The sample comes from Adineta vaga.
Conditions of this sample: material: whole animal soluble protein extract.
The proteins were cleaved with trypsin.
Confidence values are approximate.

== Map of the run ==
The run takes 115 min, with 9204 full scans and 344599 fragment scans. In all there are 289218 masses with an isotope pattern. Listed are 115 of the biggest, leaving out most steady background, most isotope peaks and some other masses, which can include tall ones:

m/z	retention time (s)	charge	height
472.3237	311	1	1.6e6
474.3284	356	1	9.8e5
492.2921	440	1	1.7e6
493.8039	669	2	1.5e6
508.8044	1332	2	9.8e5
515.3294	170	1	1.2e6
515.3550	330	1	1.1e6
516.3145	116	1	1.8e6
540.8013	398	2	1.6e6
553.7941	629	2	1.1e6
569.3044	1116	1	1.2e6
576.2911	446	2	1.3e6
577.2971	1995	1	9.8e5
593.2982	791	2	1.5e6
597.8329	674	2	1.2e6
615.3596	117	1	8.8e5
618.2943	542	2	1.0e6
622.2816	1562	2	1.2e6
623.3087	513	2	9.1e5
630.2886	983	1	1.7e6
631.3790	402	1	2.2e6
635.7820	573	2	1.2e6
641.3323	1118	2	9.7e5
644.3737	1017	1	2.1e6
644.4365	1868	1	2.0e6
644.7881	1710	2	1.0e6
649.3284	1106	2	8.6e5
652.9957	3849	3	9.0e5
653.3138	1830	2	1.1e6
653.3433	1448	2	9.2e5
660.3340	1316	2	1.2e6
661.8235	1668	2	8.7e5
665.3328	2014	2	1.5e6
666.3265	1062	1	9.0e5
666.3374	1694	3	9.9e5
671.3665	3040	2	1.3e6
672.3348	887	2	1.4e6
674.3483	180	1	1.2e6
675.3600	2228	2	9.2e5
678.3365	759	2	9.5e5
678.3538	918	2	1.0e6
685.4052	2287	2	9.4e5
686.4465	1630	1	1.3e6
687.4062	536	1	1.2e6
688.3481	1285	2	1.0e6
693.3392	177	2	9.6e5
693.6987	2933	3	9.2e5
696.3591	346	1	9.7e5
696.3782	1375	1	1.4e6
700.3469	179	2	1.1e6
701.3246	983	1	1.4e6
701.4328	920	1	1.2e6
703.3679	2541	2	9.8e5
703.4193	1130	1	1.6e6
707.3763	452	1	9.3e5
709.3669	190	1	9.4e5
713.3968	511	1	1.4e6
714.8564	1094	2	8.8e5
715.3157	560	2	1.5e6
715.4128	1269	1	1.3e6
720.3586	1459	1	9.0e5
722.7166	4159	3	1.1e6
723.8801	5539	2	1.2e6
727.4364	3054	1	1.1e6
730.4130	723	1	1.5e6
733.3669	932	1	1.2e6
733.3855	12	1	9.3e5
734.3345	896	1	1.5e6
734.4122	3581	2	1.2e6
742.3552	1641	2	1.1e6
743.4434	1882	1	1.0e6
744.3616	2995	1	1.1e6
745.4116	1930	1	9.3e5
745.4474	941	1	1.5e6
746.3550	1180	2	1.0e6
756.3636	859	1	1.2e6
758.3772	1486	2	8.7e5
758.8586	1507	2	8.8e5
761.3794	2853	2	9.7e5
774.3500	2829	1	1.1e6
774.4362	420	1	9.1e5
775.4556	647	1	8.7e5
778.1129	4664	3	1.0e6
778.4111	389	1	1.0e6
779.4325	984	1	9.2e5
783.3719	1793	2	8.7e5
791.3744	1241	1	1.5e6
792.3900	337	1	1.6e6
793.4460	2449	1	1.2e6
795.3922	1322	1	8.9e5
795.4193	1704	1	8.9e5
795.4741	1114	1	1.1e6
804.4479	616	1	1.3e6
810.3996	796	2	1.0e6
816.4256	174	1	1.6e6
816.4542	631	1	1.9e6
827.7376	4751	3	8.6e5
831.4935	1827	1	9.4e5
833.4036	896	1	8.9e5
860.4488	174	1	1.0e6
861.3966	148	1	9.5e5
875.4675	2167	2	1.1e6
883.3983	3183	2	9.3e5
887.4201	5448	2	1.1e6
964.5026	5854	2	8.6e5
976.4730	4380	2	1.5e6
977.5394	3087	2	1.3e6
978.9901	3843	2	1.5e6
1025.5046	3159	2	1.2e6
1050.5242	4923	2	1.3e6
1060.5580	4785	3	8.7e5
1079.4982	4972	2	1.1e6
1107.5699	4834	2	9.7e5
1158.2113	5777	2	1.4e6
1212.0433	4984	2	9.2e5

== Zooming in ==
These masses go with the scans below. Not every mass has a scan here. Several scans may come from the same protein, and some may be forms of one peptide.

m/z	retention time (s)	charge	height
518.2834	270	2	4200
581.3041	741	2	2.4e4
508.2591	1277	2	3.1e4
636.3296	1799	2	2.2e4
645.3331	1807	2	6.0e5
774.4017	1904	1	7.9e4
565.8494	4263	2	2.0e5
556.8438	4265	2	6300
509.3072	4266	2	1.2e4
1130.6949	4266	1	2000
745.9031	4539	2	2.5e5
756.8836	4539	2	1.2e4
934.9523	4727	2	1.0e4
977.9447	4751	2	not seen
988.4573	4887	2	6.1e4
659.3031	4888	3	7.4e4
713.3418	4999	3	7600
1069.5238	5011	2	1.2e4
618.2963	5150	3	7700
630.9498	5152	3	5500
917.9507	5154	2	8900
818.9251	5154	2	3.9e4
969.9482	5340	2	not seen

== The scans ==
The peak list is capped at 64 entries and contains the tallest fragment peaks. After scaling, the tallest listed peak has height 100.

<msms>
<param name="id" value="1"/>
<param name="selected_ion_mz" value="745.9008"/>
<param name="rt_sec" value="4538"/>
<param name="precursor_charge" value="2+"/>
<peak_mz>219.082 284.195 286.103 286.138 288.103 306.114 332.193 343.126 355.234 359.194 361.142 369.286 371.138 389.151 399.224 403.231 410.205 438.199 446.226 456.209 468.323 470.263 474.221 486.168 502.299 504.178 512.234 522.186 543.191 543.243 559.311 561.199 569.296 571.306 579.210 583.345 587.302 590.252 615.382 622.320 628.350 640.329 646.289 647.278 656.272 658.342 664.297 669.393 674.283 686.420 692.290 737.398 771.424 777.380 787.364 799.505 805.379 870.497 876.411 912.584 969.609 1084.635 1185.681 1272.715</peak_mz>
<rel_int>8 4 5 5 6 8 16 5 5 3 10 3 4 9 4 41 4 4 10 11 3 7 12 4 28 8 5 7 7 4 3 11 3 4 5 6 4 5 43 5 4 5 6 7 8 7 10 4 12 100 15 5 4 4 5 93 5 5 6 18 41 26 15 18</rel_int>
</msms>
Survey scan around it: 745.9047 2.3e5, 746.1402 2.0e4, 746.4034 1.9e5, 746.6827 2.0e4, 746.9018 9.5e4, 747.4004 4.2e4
Leading candidate: SLSTDGMLAIVAGQK
Certainty: 75%
Other contenders: something else - 25%
Fragment assignments: [(284.195, "int. AIV"), (332.193, "y3"), (355.234, "int. AIVA"), (403.231, "y4"), (502.299, "y5"), (543.243, "b6-H2O"), (615.382, "y6"), (664.297, "a7"), (669.393, "y7-NH3"), (674.283, "b7-H2O"), (686.420, "y7"), (692.290, "b7"), (777.380, "a8"), (787.364, "b8-H2O"), (799.505, "y8"), (805.379, "b8"), (876.411, "b9")]

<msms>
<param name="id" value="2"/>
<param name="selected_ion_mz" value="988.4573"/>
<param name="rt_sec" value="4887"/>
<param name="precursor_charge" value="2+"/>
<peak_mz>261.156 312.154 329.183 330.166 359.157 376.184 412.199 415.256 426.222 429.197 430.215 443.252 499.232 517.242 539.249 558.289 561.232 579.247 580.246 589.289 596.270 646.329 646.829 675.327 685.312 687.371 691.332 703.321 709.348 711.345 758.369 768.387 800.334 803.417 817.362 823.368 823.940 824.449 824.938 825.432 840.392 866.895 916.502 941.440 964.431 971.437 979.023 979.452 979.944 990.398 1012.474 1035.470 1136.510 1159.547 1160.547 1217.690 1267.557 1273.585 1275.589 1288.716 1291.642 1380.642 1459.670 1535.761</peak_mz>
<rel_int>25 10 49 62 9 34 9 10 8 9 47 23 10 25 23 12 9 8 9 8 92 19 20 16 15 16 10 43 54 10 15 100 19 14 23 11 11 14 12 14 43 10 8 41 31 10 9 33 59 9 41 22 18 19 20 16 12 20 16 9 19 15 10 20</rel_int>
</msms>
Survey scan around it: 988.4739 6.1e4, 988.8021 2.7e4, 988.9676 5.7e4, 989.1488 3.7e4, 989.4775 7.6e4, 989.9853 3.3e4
Leading candidate: KDWSWNFATMLGYDNK
Certainty: 99%
Source protein: Citrate synthase (EDS130_LOCUS4864, A0A813PEK1, Adineta ricciae)
Fragment assignments: [(261.156, "y2"), (359.157, "y3-NH3"), (376.184, "y3"), (412.199, "b3-H2O"), (499.232, "b4-H2O"), (517.242, "b4"), (539.249, "y4"), (579.247, "y5-NH3"), (596.270, "y5"), (675.327, "a5"), (685.312, "b5-H2O"), (703.321, "b5"), (709.348, "y6"), (800.334, "b6-NH3"), (817.362, "b6"), (823.368, "y7-NH3"), (840.392, "y7"), (866.895, "y14++"), (941.440, "y8"), (964.431, "b7"), (979.452, "p-H2O++"), (979.944, "p-NH3++"), (1012.474, "y9"), (1035.470, "b8"), (1136.510, "b9"), (1159.547, "y10"), (1160.547, "y10 isotope"), (1267.557, "b10"), (1273.585, "y11"), (1380.642, "b11"), (1459.670, "y12")]

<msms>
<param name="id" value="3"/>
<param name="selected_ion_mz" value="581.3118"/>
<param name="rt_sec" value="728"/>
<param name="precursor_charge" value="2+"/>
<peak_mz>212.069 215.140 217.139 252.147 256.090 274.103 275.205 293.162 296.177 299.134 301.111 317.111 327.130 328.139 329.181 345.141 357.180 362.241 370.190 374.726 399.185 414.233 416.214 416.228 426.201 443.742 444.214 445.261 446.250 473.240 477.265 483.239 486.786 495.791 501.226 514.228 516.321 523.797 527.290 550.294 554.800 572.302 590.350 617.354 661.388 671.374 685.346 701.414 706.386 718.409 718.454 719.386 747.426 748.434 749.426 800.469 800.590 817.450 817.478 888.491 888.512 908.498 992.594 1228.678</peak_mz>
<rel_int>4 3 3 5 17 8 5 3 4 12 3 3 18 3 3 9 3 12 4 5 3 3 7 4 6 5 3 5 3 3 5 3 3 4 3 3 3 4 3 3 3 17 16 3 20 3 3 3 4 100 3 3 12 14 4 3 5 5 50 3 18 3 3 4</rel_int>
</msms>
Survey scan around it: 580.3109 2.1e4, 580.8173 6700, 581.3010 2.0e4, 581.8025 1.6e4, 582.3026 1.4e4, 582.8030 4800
Leading candidate: DGTAVGAIDSKK
Certainty: 99%
Source protein: Citrate synthase (EDS130_LOCUS4864, A0A813PEK1, Adineta ricciae)
Fragment assignments: [(256.090, "b3-H2O"), (274.103, "b3"), (275.205, "y2"), (327.130, "b4-H2O"), (329.181, "int. GTAV"), (345.141, "b4"), (362.241, "y3"), (416.214, "a5"), (426.201, "b5-H2O"), (444.214, "b5"), (477.265, "y4"), (501.226, "b6"), (523.797, "y11++"), (572.302, "p-H2O++"), (590.350, "y5"), (661.388, "y6"), (685.346, "b8"), (718.409, "y7"), (817.478, "y8"), (888.512, "y9")]

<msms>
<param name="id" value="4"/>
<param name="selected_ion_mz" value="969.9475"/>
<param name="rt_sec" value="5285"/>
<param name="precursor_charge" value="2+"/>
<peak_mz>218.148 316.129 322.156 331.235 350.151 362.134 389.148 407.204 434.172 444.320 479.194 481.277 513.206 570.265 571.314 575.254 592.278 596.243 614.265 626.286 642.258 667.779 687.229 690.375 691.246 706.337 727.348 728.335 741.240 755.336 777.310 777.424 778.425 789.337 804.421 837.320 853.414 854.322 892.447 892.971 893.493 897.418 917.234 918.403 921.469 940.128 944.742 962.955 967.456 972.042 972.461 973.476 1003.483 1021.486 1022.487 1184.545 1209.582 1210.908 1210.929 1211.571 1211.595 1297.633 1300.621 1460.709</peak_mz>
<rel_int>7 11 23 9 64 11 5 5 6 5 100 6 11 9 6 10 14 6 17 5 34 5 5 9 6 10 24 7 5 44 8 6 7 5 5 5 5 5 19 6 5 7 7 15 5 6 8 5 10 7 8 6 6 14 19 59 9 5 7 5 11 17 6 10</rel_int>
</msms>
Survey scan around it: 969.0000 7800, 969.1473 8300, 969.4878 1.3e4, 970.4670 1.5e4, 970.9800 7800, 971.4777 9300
Leading candidate: YWEYIYEDSMDLIAK
Certainty: 99%
Source protein: Citrate synthase (EDS130_LOCUS4864, A0A813PEK1, Adineta ricciae)
Fragment assignments: [(218.148, "y2"), (316.129, "int. WE"), (322.156, "a2"), (331.235, "y3"), (350.151, "b2"), (444.320, "y4"), (479.194, "b3"), (592.278, "int. WEYI"), (614.265, "a4"), (642.258, "b4"), (690.375, "y6"), (727.348, "a5"), (755.336, "b5"), (777.424, "y7"), (892.447, "y8"), (918.403, "b6"), (1003.483, "y9-H2O"), (1021.486, "y9"), (1184.545, "y10"), (1297.633, "y11"), (1460.709, "y12")]

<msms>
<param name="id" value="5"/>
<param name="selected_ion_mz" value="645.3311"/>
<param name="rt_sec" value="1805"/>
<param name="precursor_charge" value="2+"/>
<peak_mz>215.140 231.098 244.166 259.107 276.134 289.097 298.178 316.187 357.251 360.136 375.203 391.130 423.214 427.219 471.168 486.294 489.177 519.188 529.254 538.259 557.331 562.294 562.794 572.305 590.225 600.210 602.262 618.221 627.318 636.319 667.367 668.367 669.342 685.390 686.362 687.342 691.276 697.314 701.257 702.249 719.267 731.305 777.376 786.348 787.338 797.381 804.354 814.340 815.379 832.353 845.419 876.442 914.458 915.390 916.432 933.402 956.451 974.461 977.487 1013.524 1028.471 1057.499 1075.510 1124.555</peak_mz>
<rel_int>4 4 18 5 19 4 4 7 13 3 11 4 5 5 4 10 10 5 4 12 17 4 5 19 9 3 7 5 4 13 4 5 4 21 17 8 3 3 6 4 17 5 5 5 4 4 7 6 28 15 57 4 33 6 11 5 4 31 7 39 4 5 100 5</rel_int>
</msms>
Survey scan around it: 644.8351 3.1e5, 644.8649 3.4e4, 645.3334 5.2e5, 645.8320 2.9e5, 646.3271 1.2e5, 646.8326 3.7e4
Leading candidate: TITEC(+57.02)QAELPK
Certainty: 90%
Source protein: a variant or close relative of Citrate synthase (EDS130_LOCUS4864, A0A813PEK1, Adineta ricciae)
Fragment assignments: [(215.140, "b2"), (231.098, "int. TE"), (244.166, "y2"), (289.097, "int. C(+57.02)Q"), (298.178, "b3-H2O"), (316.187, "b3"), (357.251, "y3"), (360.136, "int. C(+57.02)QA"), (391.130, "int. TEC(+57.02)"), (423.214, "y7++"), (427.219, "b4-H2O"), (486.294, "y4"), (489.177, "int. EC(+57.02)QA"), (519.188, "int. TEC(+57.02)Q"), (529.254, "y9-H2O++"), (538.259, "y9++"), (557.331, "y5"), (636.319, "p-H2O++"), (668.367, "y6-NH3"), (685.390, "y6"), (786.348, "b7-H2O"), (787.338, "b7-NH3"), (804.354, "b7"), (845.419, "y7"), (915.390, "b8-H2O"), (933.402, "b8"), (956.451, "y8-H2O"), (974.461, "y8"), (1028.471, "b9-H2O"), (1057.499, "y9-H2O"), (1075.510, "y9")]

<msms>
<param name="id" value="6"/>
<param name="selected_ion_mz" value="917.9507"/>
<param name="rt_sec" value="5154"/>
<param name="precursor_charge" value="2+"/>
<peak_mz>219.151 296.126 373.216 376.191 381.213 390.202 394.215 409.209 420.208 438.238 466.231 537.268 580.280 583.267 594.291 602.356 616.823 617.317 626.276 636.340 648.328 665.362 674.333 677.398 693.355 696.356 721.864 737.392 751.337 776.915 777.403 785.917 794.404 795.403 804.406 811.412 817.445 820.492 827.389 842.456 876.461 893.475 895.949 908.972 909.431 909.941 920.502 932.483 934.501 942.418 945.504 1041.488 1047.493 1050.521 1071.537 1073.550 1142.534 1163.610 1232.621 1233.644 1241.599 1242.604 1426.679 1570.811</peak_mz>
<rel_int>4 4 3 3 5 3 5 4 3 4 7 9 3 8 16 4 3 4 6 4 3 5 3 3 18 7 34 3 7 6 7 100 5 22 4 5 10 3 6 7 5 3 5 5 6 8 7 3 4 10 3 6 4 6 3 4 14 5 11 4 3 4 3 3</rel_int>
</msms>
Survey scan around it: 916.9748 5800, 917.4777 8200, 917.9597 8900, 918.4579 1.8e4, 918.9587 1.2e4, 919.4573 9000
Leading candidate: DT(-18.01)PIGQVTVDMIYGGMR
Certainty: 55%
Other contenders: D(-18.01)TPIGQVTVDMIYGGMR - 30%
Positional isomers that this scan does not fully resolve.
Source protein: Citrate synthase (EDS130_LOCUS4864, A0A813PEK1, Adineta ricciae)
Fragment assignments for the leading candidate: [(296.126, "b3"), (381.213, "a4"), (409.209, "b4"), (420.208, "y4"), (438.238, "a5"), (466.231, "b5"), (583.267, "y5"), (594.291, "b6"), (665.362, "a7"), (693.355, "b7"), (696.356, "y6"), (794.404, "b8"), (827.389, "y7"), (893.475, "b9"), (909.431, "p-NH3++"), (909.941, "p-NH3++ isotope"), (942.418, "y8"), (1041.488, "y9"), (1142.534, "y10"), (1241.599, "y11"), (1242.604, "y11 isotope"), (1426.679, "y13")]

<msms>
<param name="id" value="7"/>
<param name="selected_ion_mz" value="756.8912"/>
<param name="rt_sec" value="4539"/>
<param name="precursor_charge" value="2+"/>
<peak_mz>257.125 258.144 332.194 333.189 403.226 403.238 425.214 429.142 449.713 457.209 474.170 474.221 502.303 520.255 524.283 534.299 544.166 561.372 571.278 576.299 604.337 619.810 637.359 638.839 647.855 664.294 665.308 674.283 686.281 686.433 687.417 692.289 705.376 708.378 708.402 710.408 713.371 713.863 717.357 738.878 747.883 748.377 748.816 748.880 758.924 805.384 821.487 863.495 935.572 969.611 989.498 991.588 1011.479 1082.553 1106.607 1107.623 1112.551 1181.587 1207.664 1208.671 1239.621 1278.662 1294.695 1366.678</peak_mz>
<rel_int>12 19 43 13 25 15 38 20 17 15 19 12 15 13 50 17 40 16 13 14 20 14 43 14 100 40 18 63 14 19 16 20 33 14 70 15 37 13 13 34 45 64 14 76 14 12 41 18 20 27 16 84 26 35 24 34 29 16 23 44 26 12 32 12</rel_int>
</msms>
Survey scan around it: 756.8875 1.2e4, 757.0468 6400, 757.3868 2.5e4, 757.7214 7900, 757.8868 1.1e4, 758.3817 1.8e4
Leading candidate: unknown

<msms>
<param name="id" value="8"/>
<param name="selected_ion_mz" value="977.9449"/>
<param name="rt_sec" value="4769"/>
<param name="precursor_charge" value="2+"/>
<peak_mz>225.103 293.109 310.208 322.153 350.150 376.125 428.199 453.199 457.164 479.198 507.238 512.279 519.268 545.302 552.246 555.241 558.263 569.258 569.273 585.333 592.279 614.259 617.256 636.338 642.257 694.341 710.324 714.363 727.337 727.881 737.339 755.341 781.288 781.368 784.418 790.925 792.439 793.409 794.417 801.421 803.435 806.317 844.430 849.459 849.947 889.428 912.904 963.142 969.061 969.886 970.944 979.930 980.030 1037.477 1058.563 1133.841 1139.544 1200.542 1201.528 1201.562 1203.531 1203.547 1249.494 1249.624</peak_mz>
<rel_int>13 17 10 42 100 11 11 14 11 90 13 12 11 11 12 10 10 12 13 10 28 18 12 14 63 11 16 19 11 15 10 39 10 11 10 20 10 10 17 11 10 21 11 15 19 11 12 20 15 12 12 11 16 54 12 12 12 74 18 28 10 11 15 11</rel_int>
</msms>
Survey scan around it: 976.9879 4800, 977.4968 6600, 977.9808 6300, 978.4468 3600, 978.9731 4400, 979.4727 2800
Compared with scan 4, the neutral mass is about 15.99 Da heavier. Shared peaks include that scan's b2, b3, b4 and b5. Moved by the same mass: that scan's y7 to 793.409, y9 to 1037.477, y10 to 1200.542.
Leading candidate: YWEYIYEDSM(+15.99)DLIAK
Certainty: 99%
Source protein: Citrate synthase (EDS130_LOCUS4864, A0A813PEK1, Adineta ricciae)
Fragment assignments: [(322.153, "a2"), (350.150, "b2"), (479.198, "b3"), (569.258, "int. EYIY"), (592.279, "int. WEYI"), (614.259, "a4"), (642.257, "b4"), (737.339, "b5-H2O"), (755.341, "b5"), (793.409, "y7"), (1037.477, "y9"), (1200.542, "y10"), (1249.494, "b9"), (1249.624, "y11-CH4SO")]

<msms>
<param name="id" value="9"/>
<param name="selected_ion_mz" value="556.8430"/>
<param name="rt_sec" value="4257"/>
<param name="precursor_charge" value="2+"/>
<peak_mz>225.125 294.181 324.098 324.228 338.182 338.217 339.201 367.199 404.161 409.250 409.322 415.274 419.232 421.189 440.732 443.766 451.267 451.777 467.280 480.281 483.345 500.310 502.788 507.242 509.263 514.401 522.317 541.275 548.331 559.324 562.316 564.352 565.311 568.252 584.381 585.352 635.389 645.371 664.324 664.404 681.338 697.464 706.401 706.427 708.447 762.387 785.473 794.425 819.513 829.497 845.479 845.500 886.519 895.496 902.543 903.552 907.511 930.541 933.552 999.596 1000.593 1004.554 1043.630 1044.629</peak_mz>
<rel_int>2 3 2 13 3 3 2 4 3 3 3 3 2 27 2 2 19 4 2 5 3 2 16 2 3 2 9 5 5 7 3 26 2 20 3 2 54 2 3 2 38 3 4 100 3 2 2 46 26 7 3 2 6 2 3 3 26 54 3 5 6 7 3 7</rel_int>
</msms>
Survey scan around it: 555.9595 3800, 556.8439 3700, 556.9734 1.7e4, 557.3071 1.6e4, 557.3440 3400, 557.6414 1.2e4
Leading candidate: LPT(-18.01)IAAIIYR
Certainty: 90%
Source protein: Citrate synthase (EDS130_LOCUS4864, A0A813PEK1, Adineta ricciae)
Fragment assignments: [(294.181, "b3"), (338.182, "y2"), (339.201, "int. T(-18.01)IAA"), (451.267, "y3"), (451.777, "y8++"), (500.310, "y9++"), (548.331, "p-NH3++"), (564.352, "y4"), (635.389, "y5"), (706.427, "y6"), (819.513, "y7"), (902.543, "y8"), (903.552, "y8 isotope"), (999.596, "y9"), (1000.593, "y9 isotope")]

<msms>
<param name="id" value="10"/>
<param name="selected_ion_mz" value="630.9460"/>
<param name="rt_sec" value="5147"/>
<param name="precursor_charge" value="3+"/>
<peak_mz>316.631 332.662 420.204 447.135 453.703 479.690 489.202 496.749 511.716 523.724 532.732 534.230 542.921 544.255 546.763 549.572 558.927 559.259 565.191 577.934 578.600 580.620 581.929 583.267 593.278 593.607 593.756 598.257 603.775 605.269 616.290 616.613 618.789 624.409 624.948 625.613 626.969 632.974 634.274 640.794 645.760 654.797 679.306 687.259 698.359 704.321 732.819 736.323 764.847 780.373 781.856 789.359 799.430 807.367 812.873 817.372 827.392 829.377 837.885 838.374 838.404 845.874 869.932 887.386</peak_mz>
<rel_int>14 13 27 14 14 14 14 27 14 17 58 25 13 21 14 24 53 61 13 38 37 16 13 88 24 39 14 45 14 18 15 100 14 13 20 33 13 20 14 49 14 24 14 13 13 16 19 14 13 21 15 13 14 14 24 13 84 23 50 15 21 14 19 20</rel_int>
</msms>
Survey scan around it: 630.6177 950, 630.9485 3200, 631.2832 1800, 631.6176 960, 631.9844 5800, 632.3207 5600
Leading candidate: DTPIGQVTVDMIYGGMR with a calcium ion in place of two protons (+37.947 Da); the site is not settled
Certainty: 40%
Other contenders: something else - 60%
Source protein: Citrate synthase (EDS130_LOCUS4864, A0A813PEK1, Adineta ricciae), if the peptide is right
Fragment assignments: [(420.204, "y4"), (558.927, "y15+++"), (559.259, "y15+++ isotope"), (583.267, "y5"), (624.948, "p-H2O+++"), (732.819, "y13++"), (789.359, "y14++"), (827.392, "y7"), (829.377, "y15-NH3++"), (837.885, "y15++")]

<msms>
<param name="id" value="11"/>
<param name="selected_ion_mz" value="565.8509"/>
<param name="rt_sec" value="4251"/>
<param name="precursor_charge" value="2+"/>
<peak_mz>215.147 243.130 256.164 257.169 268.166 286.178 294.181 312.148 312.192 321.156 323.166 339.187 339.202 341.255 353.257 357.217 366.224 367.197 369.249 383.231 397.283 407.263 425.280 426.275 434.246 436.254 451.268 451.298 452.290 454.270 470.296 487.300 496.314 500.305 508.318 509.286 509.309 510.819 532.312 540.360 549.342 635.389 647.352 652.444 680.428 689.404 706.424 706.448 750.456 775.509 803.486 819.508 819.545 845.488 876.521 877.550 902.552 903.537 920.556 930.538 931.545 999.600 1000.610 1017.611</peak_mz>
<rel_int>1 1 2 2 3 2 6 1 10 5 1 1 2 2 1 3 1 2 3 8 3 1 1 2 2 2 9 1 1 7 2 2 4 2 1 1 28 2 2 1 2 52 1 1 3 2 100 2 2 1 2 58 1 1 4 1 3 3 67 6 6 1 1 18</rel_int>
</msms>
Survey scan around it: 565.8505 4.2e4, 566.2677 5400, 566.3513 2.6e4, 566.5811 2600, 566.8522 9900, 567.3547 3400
Compared with scan 9, this peptide measures about 18.02 Da heavier. The peaks in common include that scan's y3, y5, y6 and y7. Moved by the same mass, divided by the ion's charge: that scan's b3 to 312.192, y8 to 920.556, y9 to 1017.611, y9++ to 509.309.
Leading candidate: LPTIAAIIYR
Certainty: 99%
Source protein: Citrate synthase (EDS130_LOCUS4864, A0A813PEK1, Adineta ricciae)
Fragment assignments: [(256.164, "int. IAA"), (268.166, "int. TIA-H2O"), (286.178, "int. TIA"), (294.181, "b3-H2O"), (312.192, "b3"), (321.156, "y2-NH3"), (369.249, "int. IAAI"), (383.231, "int. PTIA"), (397.283, "a4"), (407.263, "b4-H2O"), (425.280, "b4"), (434.246, "y3-NH3"), (451.268, "y3"), (454.270, "int. PTIAA"), (496.314, "b5"), (500.305, "y9-H2O++"), (509.309, "y9++"), (549.342, "b6-H2O"), (635.389, "y5"), (652.444, "a7"), (680.428, "b7"), (689.404, "y6-NH3"), (706.424, "y6"), (775.509, "b8-H2O"), (819.508, "y7"), (902.552, "y8-H2O"), (903.537, "y8-NH3"), (920.556, "y8"), (999.600, "y9-H2O"), (1000.610, "y9-H2O isotope"), (1017.611, "y9")]

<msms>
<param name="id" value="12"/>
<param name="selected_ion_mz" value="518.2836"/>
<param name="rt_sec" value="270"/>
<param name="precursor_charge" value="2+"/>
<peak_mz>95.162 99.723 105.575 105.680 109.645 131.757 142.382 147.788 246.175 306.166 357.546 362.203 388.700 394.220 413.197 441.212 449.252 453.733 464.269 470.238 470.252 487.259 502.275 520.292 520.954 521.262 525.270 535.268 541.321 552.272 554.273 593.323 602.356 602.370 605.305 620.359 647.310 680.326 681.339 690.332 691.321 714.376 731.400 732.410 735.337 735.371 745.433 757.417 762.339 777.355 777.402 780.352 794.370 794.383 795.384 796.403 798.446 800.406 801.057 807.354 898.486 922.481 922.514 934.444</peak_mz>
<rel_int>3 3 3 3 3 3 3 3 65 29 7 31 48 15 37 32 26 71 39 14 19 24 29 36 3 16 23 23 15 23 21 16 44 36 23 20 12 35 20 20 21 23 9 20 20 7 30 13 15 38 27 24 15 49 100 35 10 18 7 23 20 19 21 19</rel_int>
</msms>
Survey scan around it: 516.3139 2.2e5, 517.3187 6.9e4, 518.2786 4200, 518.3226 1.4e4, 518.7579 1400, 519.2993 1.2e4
Leading candidate: unidentified

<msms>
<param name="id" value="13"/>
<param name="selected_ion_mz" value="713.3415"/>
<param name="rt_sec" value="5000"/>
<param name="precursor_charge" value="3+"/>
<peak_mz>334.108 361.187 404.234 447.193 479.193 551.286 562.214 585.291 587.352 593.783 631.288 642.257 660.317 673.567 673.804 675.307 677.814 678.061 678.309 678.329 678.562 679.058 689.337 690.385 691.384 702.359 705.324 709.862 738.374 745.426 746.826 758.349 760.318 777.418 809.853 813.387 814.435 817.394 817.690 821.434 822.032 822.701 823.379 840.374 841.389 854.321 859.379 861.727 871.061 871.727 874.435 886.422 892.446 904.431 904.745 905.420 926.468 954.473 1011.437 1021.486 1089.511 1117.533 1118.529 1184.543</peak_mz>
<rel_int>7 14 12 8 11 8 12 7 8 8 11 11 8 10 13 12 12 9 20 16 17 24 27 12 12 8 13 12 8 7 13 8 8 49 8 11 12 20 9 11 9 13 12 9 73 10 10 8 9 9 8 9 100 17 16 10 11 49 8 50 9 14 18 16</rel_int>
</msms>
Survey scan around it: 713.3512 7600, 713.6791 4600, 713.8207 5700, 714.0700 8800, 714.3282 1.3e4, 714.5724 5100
Relative to scan 4, the neutral mass is about 199.12 Da heavier. The peaks in common include scan 4's y6, y7, y8, y9 and y10. Shifted by that mass: scan 4's b3 to 678.329 (b5 here), b4 to 841.389 (b6 here), b5 to 954.473 (b7 here), b6 to 1117.533 (b8 here).
Leading candidate: AKYWEYIYEDSMDLIAK
Certainty: 90%
Source protein: Citrate synthase (EDS130_LOCUS4864, A0A813PEK1, Adineta ricciae)
Fragment assignments: [(334.108, "int. DSM"), (447.193, "int. SMDL"), (479.193, "int. YWE"), (642.257, "int. YWEY"), (660.317, "b5-H2O"), (678.329, "b5"), (690.385, "y6"), (777.418, "y7"), (823.379, "b6-H2O"), (841.389, "b6"), (874.435, "y8-H2O"), (892.446, "y8"), (954.473, "b7"), (1021.486, "y9"), (1117.533, "b8"), (1118.529, "b8 isotope"), (1184.543, "y10")]

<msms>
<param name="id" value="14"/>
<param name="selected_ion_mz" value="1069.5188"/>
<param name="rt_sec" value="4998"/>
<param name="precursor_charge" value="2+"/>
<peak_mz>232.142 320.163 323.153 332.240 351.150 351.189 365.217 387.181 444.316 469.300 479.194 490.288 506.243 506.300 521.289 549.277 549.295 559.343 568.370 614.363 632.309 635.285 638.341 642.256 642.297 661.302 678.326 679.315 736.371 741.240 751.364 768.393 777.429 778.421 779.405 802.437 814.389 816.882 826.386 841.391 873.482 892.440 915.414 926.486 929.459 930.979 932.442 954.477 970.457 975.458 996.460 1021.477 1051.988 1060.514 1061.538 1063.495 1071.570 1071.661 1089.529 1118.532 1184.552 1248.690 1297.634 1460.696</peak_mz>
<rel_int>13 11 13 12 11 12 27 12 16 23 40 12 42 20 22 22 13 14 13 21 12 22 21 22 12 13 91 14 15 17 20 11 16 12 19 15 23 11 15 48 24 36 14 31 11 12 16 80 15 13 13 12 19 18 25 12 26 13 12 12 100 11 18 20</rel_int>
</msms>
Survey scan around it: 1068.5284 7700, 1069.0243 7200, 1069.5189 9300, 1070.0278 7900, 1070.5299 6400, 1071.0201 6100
Same neutral mass as scan 13, at another charge and at about the same time. The peaks in common include that scan's b5, b6, b7, y7, y8, y9 and y10.
Leading candidate: AKYWEYIYEDSMDLIAK
Certainty: 99%
Source protein: Citrate synthase (EDS130_LOCUS4864, A0A813PEK1, Adineta ricciae)
Fragment assignments: [(444.316, "y4"), (479.194, "int. YWE"), (521.289, "a4"), (549.277, "b4"), (559.343, "y5"), (642.256, "int. YWEY"), (661.302, "b5-NH3"), (678.326, "b5"), (777.429, "y7"), (841.391, "b6"), (892.440, "y8"), (954.477, "b7"), (996.460, "b16++"), (1021.477, "y9"), (1060.514, "p-H2O++"), (1184.552, "y10"), (1297.634, "y11"), (1460.696, "y12")]

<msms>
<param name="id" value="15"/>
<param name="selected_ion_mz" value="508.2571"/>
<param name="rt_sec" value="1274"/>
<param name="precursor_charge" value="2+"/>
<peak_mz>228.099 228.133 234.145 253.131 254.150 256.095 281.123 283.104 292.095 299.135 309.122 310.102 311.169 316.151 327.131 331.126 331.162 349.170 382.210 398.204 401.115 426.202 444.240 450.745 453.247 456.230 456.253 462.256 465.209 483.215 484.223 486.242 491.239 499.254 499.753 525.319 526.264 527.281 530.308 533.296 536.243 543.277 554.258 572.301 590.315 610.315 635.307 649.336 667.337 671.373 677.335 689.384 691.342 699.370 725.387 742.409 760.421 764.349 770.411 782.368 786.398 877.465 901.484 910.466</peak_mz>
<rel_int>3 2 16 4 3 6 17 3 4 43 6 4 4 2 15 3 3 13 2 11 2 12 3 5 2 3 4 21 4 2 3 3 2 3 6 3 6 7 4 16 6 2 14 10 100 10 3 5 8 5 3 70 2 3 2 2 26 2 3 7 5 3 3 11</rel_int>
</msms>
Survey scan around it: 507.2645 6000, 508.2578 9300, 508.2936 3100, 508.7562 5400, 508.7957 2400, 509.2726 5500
Leading candidate: DGT(-18.01)AVGAIDSK
Certainty: 70%
Other contenders: D(-18.01)GTAVGAIDSK - 15%
Positional isomers that this scan does not fully resolve.
Source protein: Citrate synthase (EDS130_LOCUS4864, A0A813PEK1, Adineta ricciae)
Fragment assignments for the leading candidate: [(228.099, "a3"), (228.133, "int. AVG"), (234.145, "y2"), (254.150, "int. T(-18.01)AV"), (256.095, "b3"), (299.135, "a4"), (309.122, "b4-H2O"), (311.169, "int. GT(-18.01)AV"), (316.151, "int. IDS"), (327.131, "b4"), (331.162, "y3-H2O"), (349.170, "y3"), (398.204, "a5"), (426.202, "b5"), (444.240, "y4-H2O"), (450.745, "y10++"), (462.256, "y4"), (465.209, "b6-H2O"), (483.215, "b6"), (499.254, "p-H2O++"), (526.264, "a7"), (533.296, "y5"), (536.243, "b7-H2O"), (554.258, "b7"), (572.301, "y6-H2O"), (590.315, "y6"), (649.336, "b8-H2O"), (667.337, "b8"), (671.373, "y7-H2O"), (689.384, "y7"), (742.409, "y8-H2O"), (760.421, "y8"), (764.349, "b9-H2O"), (782.368, "b9")]

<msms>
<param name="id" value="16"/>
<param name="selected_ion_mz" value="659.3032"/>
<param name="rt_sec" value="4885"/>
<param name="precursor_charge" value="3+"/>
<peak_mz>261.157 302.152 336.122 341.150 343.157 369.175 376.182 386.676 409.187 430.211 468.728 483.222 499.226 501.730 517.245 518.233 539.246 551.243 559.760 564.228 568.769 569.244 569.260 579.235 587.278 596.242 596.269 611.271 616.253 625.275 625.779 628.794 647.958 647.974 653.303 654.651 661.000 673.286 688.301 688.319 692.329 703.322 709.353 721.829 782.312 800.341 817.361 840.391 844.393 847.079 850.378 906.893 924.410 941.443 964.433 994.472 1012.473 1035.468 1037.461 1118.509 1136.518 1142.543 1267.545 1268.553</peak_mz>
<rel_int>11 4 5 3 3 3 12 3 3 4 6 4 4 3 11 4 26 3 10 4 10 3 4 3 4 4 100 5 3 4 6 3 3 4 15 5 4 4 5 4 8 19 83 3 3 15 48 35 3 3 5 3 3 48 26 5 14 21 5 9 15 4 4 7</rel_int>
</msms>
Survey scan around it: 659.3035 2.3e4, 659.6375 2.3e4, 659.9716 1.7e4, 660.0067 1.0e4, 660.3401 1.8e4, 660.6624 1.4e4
Same neutral mass as scan 2, at another charge and at about the same time. The peaks in common include that scan's y2, y3, y4, y5, y6, y7, y8 and y9.
Leading candidate: KDWSWNFATMLGYDNK
Certainty: 99%
Source protein: Citrate synthase (EDS130_LOCUS4864, A0A813PEK1, Adineta ricciae)
Fragment assignments: [(261.157, "y2"), (302.152, "int. MLG"), (336.122, "int. GYD"), (343.157, "b5-H2O++"), (376.182, "y3"), (409.187, "b6++"), (430.211, "b3"), (499.226, "b4-H2O"), (517.245, "b4"), (518.233, "b8++"), (539.246, "y4"), (559.760, "b9-H2O++"), (568.769, "b9++"), (579.235, "y5-NH3"), (596.269, "y5"), (625.275, "b10-H2O++"), (625.779, "b10-NH3++"), (628.794, "y11-NH3++"), (653.303, "p-H2O+++"), (692.329, "y6-NH3"), (703.322, "b5"), (709.353, "y6"), (721.829, "y12-NH3++"), (800.341, "b6-NH3"), (817.361, "b6"), (840.391, "y7"), (906.893, "b15-NH3++"), (924.410, "y15++"), (941.443, "y8"), (964.433, "b7"), (994.472, "y9-H2O"), (1012.473, "y9"), (1035.468, "b8"), (1118.509, "b9-H2O"), (1136.518, "b9"), (1267.545, "b10")]

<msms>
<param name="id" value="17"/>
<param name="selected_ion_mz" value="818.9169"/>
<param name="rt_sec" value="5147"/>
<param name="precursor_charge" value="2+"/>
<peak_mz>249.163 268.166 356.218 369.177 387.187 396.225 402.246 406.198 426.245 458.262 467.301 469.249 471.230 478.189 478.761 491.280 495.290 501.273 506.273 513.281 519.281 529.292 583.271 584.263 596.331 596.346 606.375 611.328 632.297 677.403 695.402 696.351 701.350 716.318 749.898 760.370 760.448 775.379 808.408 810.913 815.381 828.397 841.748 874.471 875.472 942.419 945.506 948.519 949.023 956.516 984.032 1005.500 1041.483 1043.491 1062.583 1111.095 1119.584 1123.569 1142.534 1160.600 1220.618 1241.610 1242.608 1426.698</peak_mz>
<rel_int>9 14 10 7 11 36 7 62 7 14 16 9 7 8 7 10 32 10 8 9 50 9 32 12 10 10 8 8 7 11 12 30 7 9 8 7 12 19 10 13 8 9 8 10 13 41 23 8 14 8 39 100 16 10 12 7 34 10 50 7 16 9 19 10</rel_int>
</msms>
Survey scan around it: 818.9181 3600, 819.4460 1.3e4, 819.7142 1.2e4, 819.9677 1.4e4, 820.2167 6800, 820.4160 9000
Leading candidate: PLGQVTVDMIYGGMR
Certainty: 50%
Other contenders: PIGQVTVDMIYGGMR - 50%
Leucine and isoleucine cannot be told apart here.
Source protein: Citrate synthase (EDS130_LOCUS4864, A0A813PEK1, Adineta ricciae)
Fragment assignments for the leading candidate: [(268.166, "b3"), (396.225, "b4"), (467.301, "a5"), (495.290, "b5"), (583.271, "y5"), (596.346, "b6"), (677.403, "b7-H2O"), (695.402, "b7"), (696.351, "y6"), (942.419, "y8"), (1041.483, "y9"), (1142.534, "y10"), (1241.610, "y11"), (1426.698, "y13")]

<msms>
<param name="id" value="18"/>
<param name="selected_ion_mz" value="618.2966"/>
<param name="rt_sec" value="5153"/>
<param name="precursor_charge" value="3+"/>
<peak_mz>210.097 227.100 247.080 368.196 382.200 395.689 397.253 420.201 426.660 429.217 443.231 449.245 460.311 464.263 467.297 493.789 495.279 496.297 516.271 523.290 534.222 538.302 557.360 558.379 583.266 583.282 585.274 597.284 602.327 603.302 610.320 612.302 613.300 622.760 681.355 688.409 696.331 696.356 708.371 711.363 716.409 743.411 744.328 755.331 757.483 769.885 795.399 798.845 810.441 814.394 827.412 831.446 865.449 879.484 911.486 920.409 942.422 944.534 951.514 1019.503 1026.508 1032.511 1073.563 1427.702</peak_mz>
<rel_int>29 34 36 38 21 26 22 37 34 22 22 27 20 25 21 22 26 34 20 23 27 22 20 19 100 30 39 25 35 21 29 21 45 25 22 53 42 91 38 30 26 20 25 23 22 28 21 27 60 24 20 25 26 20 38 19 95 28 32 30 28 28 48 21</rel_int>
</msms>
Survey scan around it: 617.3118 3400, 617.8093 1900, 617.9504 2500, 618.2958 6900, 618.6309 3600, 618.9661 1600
Leading candidate: DTPIGQVTVDMIYGGMR
Certainty: 90%
Source protein: Citrate synthase (EDS130_LOCUS4864, A0A813PEK1, Adineta ricciae)
Fragment assignments: [(420.201, "y4"), (583.266, "y5"), (612.302, "b6"), (696.356, "y6"), (711.363, "b7"), (795.399, "b8-NH3"), (911.486, "b9"), (942.422, "y8"), (1026.508, "b10")]

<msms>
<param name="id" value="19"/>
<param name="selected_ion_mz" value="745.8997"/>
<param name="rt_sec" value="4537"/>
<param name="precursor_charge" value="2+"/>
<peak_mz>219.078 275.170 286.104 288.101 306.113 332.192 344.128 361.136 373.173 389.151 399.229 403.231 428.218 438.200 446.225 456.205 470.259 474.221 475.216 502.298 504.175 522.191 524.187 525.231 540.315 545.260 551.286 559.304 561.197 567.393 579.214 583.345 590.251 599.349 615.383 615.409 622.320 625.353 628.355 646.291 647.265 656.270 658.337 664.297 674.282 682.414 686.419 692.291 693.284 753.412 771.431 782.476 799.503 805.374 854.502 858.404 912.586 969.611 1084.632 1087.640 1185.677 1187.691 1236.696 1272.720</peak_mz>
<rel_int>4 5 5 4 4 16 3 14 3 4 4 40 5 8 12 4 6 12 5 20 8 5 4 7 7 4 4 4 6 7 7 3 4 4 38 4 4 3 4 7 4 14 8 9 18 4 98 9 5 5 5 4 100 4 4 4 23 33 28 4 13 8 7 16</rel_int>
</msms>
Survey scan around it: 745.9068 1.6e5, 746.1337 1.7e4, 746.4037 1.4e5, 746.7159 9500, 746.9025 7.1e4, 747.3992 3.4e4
Leading candidate: SLSTDGMLAIVAGQK
Certainty: 75%
Other contenders: something else - 25%
Fragment assignments: [(275.170, "y2"), (332.192, "y3"), (361.136, "int. STDG"), (403.231, "y4"), (502.298, "y5"), (615.383, "y6"), (664.297, "a7"), (674.282, "b7-H2O"), (686.419, "y7"), (692.291, "b7"), (782.476, "y8-NH3"), (799.503, "y8"), (805.374, "b8"), (858.404, "b9-H2O")]

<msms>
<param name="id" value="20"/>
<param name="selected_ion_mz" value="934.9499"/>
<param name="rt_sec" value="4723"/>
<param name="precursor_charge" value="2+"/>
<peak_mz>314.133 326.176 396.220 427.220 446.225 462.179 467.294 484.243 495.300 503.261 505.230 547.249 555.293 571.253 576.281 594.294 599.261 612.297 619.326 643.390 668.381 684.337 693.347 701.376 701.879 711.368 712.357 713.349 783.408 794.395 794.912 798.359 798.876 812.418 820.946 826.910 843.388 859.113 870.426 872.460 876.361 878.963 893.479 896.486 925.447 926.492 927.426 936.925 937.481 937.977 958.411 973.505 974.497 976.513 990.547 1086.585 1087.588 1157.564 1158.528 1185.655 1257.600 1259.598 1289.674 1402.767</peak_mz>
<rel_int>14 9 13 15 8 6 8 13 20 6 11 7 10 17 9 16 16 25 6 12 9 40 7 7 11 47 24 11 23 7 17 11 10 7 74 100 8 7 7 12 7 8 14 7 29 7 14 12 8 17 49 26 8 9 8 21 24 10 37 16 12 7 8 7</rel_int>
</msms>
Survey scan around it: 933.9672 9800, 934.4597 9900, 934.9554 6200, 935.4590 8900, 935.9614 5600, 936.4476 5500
Against scan 18, this peptide measures about 16.02 Da heavier. The peaks in common include scan 18's b6 and b7. Shifted by that mass: that scan's y6 to 712.357.
Leading candidate: DTPIGQVTVDMIYGGM(+15.99)R
Certainty: 99%
Source protein: Citrate synthase (EDS130_LOCUS4864, A0A813PEK1, Adineta ricciae)
Fragment assignments: [(314.133, "b3"), (427.220, "b4"), (484.243, "b5"), (571.253, "y10-NH3++"), (594.294, "b6-H2O"), (599.261, "y5"), (612.297, "b6"), (684.337, "y12-H2O++"), (693.347, "b7-H2O"), (711.368, "b7"), (712.357, "y6"), (794.395, "b8-H2O"), (794.912, "y15-CH4SO++"), (812.418, "b8"), (826.910, "y15++"), (843.388, "y7"), (893.479, "b9-H2O"), (958.411, "y8"), (1157.564, "b11"), (1158.528, "y10"), (1257.600, "y11")]

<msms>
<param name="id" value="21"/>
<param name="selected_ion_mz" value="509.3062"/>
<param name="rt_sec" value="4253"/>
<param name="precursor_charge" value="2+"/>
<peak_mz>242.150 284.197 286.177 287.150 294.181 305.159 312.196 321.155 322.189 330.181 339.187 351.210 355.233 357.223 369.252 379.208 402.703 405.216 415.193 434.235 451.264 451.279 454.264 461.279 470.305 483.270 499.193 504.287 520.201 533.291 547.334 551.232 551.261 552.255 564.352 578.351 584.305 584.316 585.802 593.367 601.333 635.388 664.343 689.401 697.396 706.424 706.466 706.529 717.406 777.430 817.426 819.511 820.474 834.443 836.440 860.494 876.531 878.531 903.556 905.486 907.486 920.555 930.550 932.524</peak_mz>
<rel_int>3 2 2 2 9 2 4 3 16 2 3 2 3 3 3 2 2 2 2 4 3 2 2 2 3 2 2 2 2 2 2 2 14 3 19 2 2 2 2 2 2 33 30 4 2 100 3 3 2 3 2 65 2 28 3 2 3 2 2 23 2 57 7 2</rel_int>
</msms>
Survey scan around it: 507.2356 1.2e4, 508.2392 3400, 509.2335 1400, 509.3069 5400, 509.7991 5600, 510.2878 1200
Against scan 11, this peptide measures about 113.09 Da lighter. Shared peaks include that scan's y3, y5, y6, y7 and y8. Moved by the same mass: scan 11's b4 to 312.196 (b3 here).
Leading candidate: PTIAAIIYR
Certainty: 99%
Source protein: Citrate synthase (EDS130_LOCUS4864, A0A813PEK1, Adineta ricciae)
Fragment assignments: [(284.197, "a3"), (286.177, "int. TIA"), (294.181, "b3-H2O"), (312.196, "b3"), (321.155, "y2-NH3"), (369.252, "int. IAAI"), (434.235, "y3-NH3"), (451.264, "y3"), (454.264, "b5"), (461.279, "int. AIIY"), (547.334, "y4-NH3"), (564.352, "y4"), (635.388, "y5"), (689.401, "y6-NH3"), (706.424, "y6"), (819.511, "y7"), (920.555, "y8")]

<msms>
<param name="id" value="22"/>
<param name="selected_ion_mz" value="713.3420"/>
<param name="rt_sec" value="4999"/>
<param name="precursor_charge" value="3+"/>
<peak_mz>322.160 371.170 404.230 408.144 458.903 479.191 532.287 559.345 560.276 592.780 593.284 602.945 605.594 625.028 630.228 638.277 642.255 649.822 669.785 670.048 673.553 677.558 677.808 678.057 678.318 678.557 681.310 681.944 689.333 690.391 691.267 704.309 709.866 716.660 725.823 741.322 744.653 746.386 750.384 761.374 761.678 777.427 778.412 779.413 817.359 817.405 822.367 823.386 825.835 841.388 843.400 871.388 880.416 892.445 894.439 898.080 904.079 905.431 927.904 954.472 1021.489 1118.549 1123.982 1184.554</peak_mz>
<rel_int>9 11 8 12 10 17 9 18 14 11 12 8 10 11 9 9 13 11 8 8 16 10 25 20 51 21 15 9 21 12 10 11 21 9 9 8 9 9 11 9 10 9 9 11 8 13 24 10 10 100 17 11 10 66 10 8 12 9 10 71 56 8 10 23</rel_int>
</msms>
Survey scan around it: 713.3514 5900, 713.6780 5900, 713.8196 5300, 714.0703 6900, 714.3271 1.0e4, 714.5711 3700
Same precursor as scan 13 and at about the same time. The peaks in common include scan 13's b5, b6, b7, y6, y7, y8, y9 and y10.
Leading candidate: AKYWEYIYEDSMDLIAK
Certainty: 99%
Source protein: Citrate synthase (EDS130_LOCUS4864, A0A813PEK1, Adineta ricciae)
Fragment assignments: [(408.144, "int. YED"), (479.191, "int. YWE"), (559.345, "y5"), (592.780, "y10++"), (593.284, "y10++ isotope"), (642.255, "int. YWEY"), (678.318, "b5"), (681.310, "b10++"), (690.391, "y6"), (777.427, "y7"), (823.386, "b6-H2O"), (841.388, "b6"), (892.445, "y8"), (954.472, "b7"), (1021.489, "y9"), (1184.554, "y10")]

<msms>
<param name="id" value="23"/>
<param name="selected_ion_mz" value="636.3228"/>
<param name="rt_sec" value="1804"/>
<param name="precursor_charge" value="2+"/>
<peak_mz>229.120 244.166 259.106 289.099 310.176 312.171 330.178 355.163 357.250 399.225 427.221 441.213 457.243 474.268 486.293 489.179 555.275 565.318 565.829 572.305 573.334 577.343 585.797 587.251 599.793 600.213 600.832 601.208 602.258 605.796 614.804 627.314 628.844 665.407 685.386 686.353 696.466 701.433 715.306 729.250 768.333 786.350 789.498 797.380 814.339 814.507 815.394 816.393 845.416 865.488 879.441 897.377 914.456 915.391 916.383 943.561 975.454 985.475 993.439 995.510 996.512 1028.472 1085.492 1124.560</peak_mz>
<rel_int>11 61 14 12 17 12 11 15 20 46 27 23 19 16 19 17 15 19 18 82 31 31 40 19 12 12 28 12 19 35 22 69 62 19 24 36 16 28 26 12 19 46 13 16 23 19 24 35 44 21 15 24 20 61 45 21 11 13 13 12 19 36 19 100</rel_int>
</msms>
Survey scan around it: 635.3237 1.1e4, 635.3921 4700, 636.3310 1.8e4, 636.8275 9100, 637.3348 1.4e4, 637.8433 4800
Leading candidate: TIT(-18.01)EC(+57.02)QAELPK
Certainty: 35%
Other contenders: T(-18.01)ITEC(+57.02)QAELPK - 25%; TITE(-18.01)C(+57.02)QAELPK - 25%
Positional isomers that this scan does not fully resolve.
Source protein: a variant or close relative of Citrate synthase (EDS130_LOCUS4864, A0A813PEK1, Adineta ricciae)
Fragment assignments for the leading candidate: [(244.166, "y2"), (357.250, "y3"), (399.225, "a4"), (427.221, "b4"), (486.293, "y4"), (489.179, "int. EC(+57.02)QA"), (585.797, "y10++"), (587.251, "b5"), (627.314, "p-H2O++"), (685.386, "y6"), (715.306, "b6"), (768.333, "b7-H2O"), (786.350, "b7"), (845.416, "y7"), (897.377, "b8-H2O"), (915.391, "b8"), (1028.472, "b9")]

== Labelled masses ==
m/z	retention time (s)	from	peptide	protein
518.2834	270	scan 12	unknown	-
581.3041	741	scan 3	DGTAVGAIDSKK	Citrate synthase (A0A813PEK1)
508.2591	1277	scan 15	DGT(-18.01)AVGAIDSK (site uncertain)	Citrate synthase (A0A813PEK1)
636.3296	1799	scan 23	TIT(-18.01)EC(+57.02)QAELPK (site uncertain)	a variant or close relative of Citrate synthase (A0A813PEK1)
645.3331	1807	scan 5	TITEC(+57.02)QAELPK	a variant or close relative of Citrate synthase (A0A813PEK1)
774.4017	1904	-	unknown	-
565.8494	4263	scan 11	LPTIAAIIYR	Citrate synthase (A0A813PEK1)
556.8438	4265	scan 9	LPT(-18.01)IAAIIYR	Citrate synthase (A0A813PEK1)
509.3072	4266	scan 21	PTIAAIIYR	Citrate synthase (A0A813PEK1)
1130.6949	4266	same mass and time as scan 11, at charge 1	LPTIAAIIYR	Citrate synthase (A0A813PEK1)
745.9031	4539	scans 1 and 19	SLSTDGMLAIVAGQK (uncertain)	-
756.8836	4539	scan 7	unknown	-
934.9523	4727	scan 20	DTPIGQVTVDMIYGGM(+15.99)R	Citrate synthase (A0A813PEK1)
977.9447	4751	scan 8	YWEYIYEDSM(+15.99)DLIAK	Citrate synthase (A0A813PEK1)
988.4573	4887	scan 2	KDWSWNFATMLGYDNK	Citrate synthase (A0A813PEK1)
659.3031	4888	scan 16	KDWSWNFATMLGYDNK	Citrate synthase (A0A813PEK1)
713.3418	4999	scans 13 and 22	AKYWEYIYEDSMDLIAK	Citrate synthase (A0A813PEK1)
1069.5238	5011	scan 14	AKYWEYIYEDSMDLIAK	Citrate synthase (A0A813PEK1)
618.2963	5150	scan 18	DTPIGQVTVDMIYGGMR	Citrate synthase (A0A813PEK1)
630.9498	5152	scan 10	DTPIGQVTVDMIYGGMR and a calcium ion in place of two protons (+37.947 Da), position not fixed by the fragments (only a guess)	Citrate synthase (A0A813PEK1), if the peptide is right
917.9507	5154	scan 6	DT(-18.01)PIGQVTVDMIYGGMR (site uncertain)	Citrate synthase (A0A813PEK1)
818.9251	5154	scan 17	PLGQVTVDMIYGGMR (I or L uncertain)	Citrate synthase (A0A813PEK1)
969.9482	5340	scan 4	YWEYIYEDSMDLIAK	Citrate synthase (A0A813PEK1)

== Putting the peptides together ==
- Scans 2, 3, 4, 5, 6, 8, 9, 11, 13, 14, 15, 16, 17, 18, 20, 21, 22 and 23: 10 peptides of Citrate synthase (EDS130_LOCUS4864, A0A813PEK1, Adineta ricciae) or of its close relatives. Scan 10 may belong here too.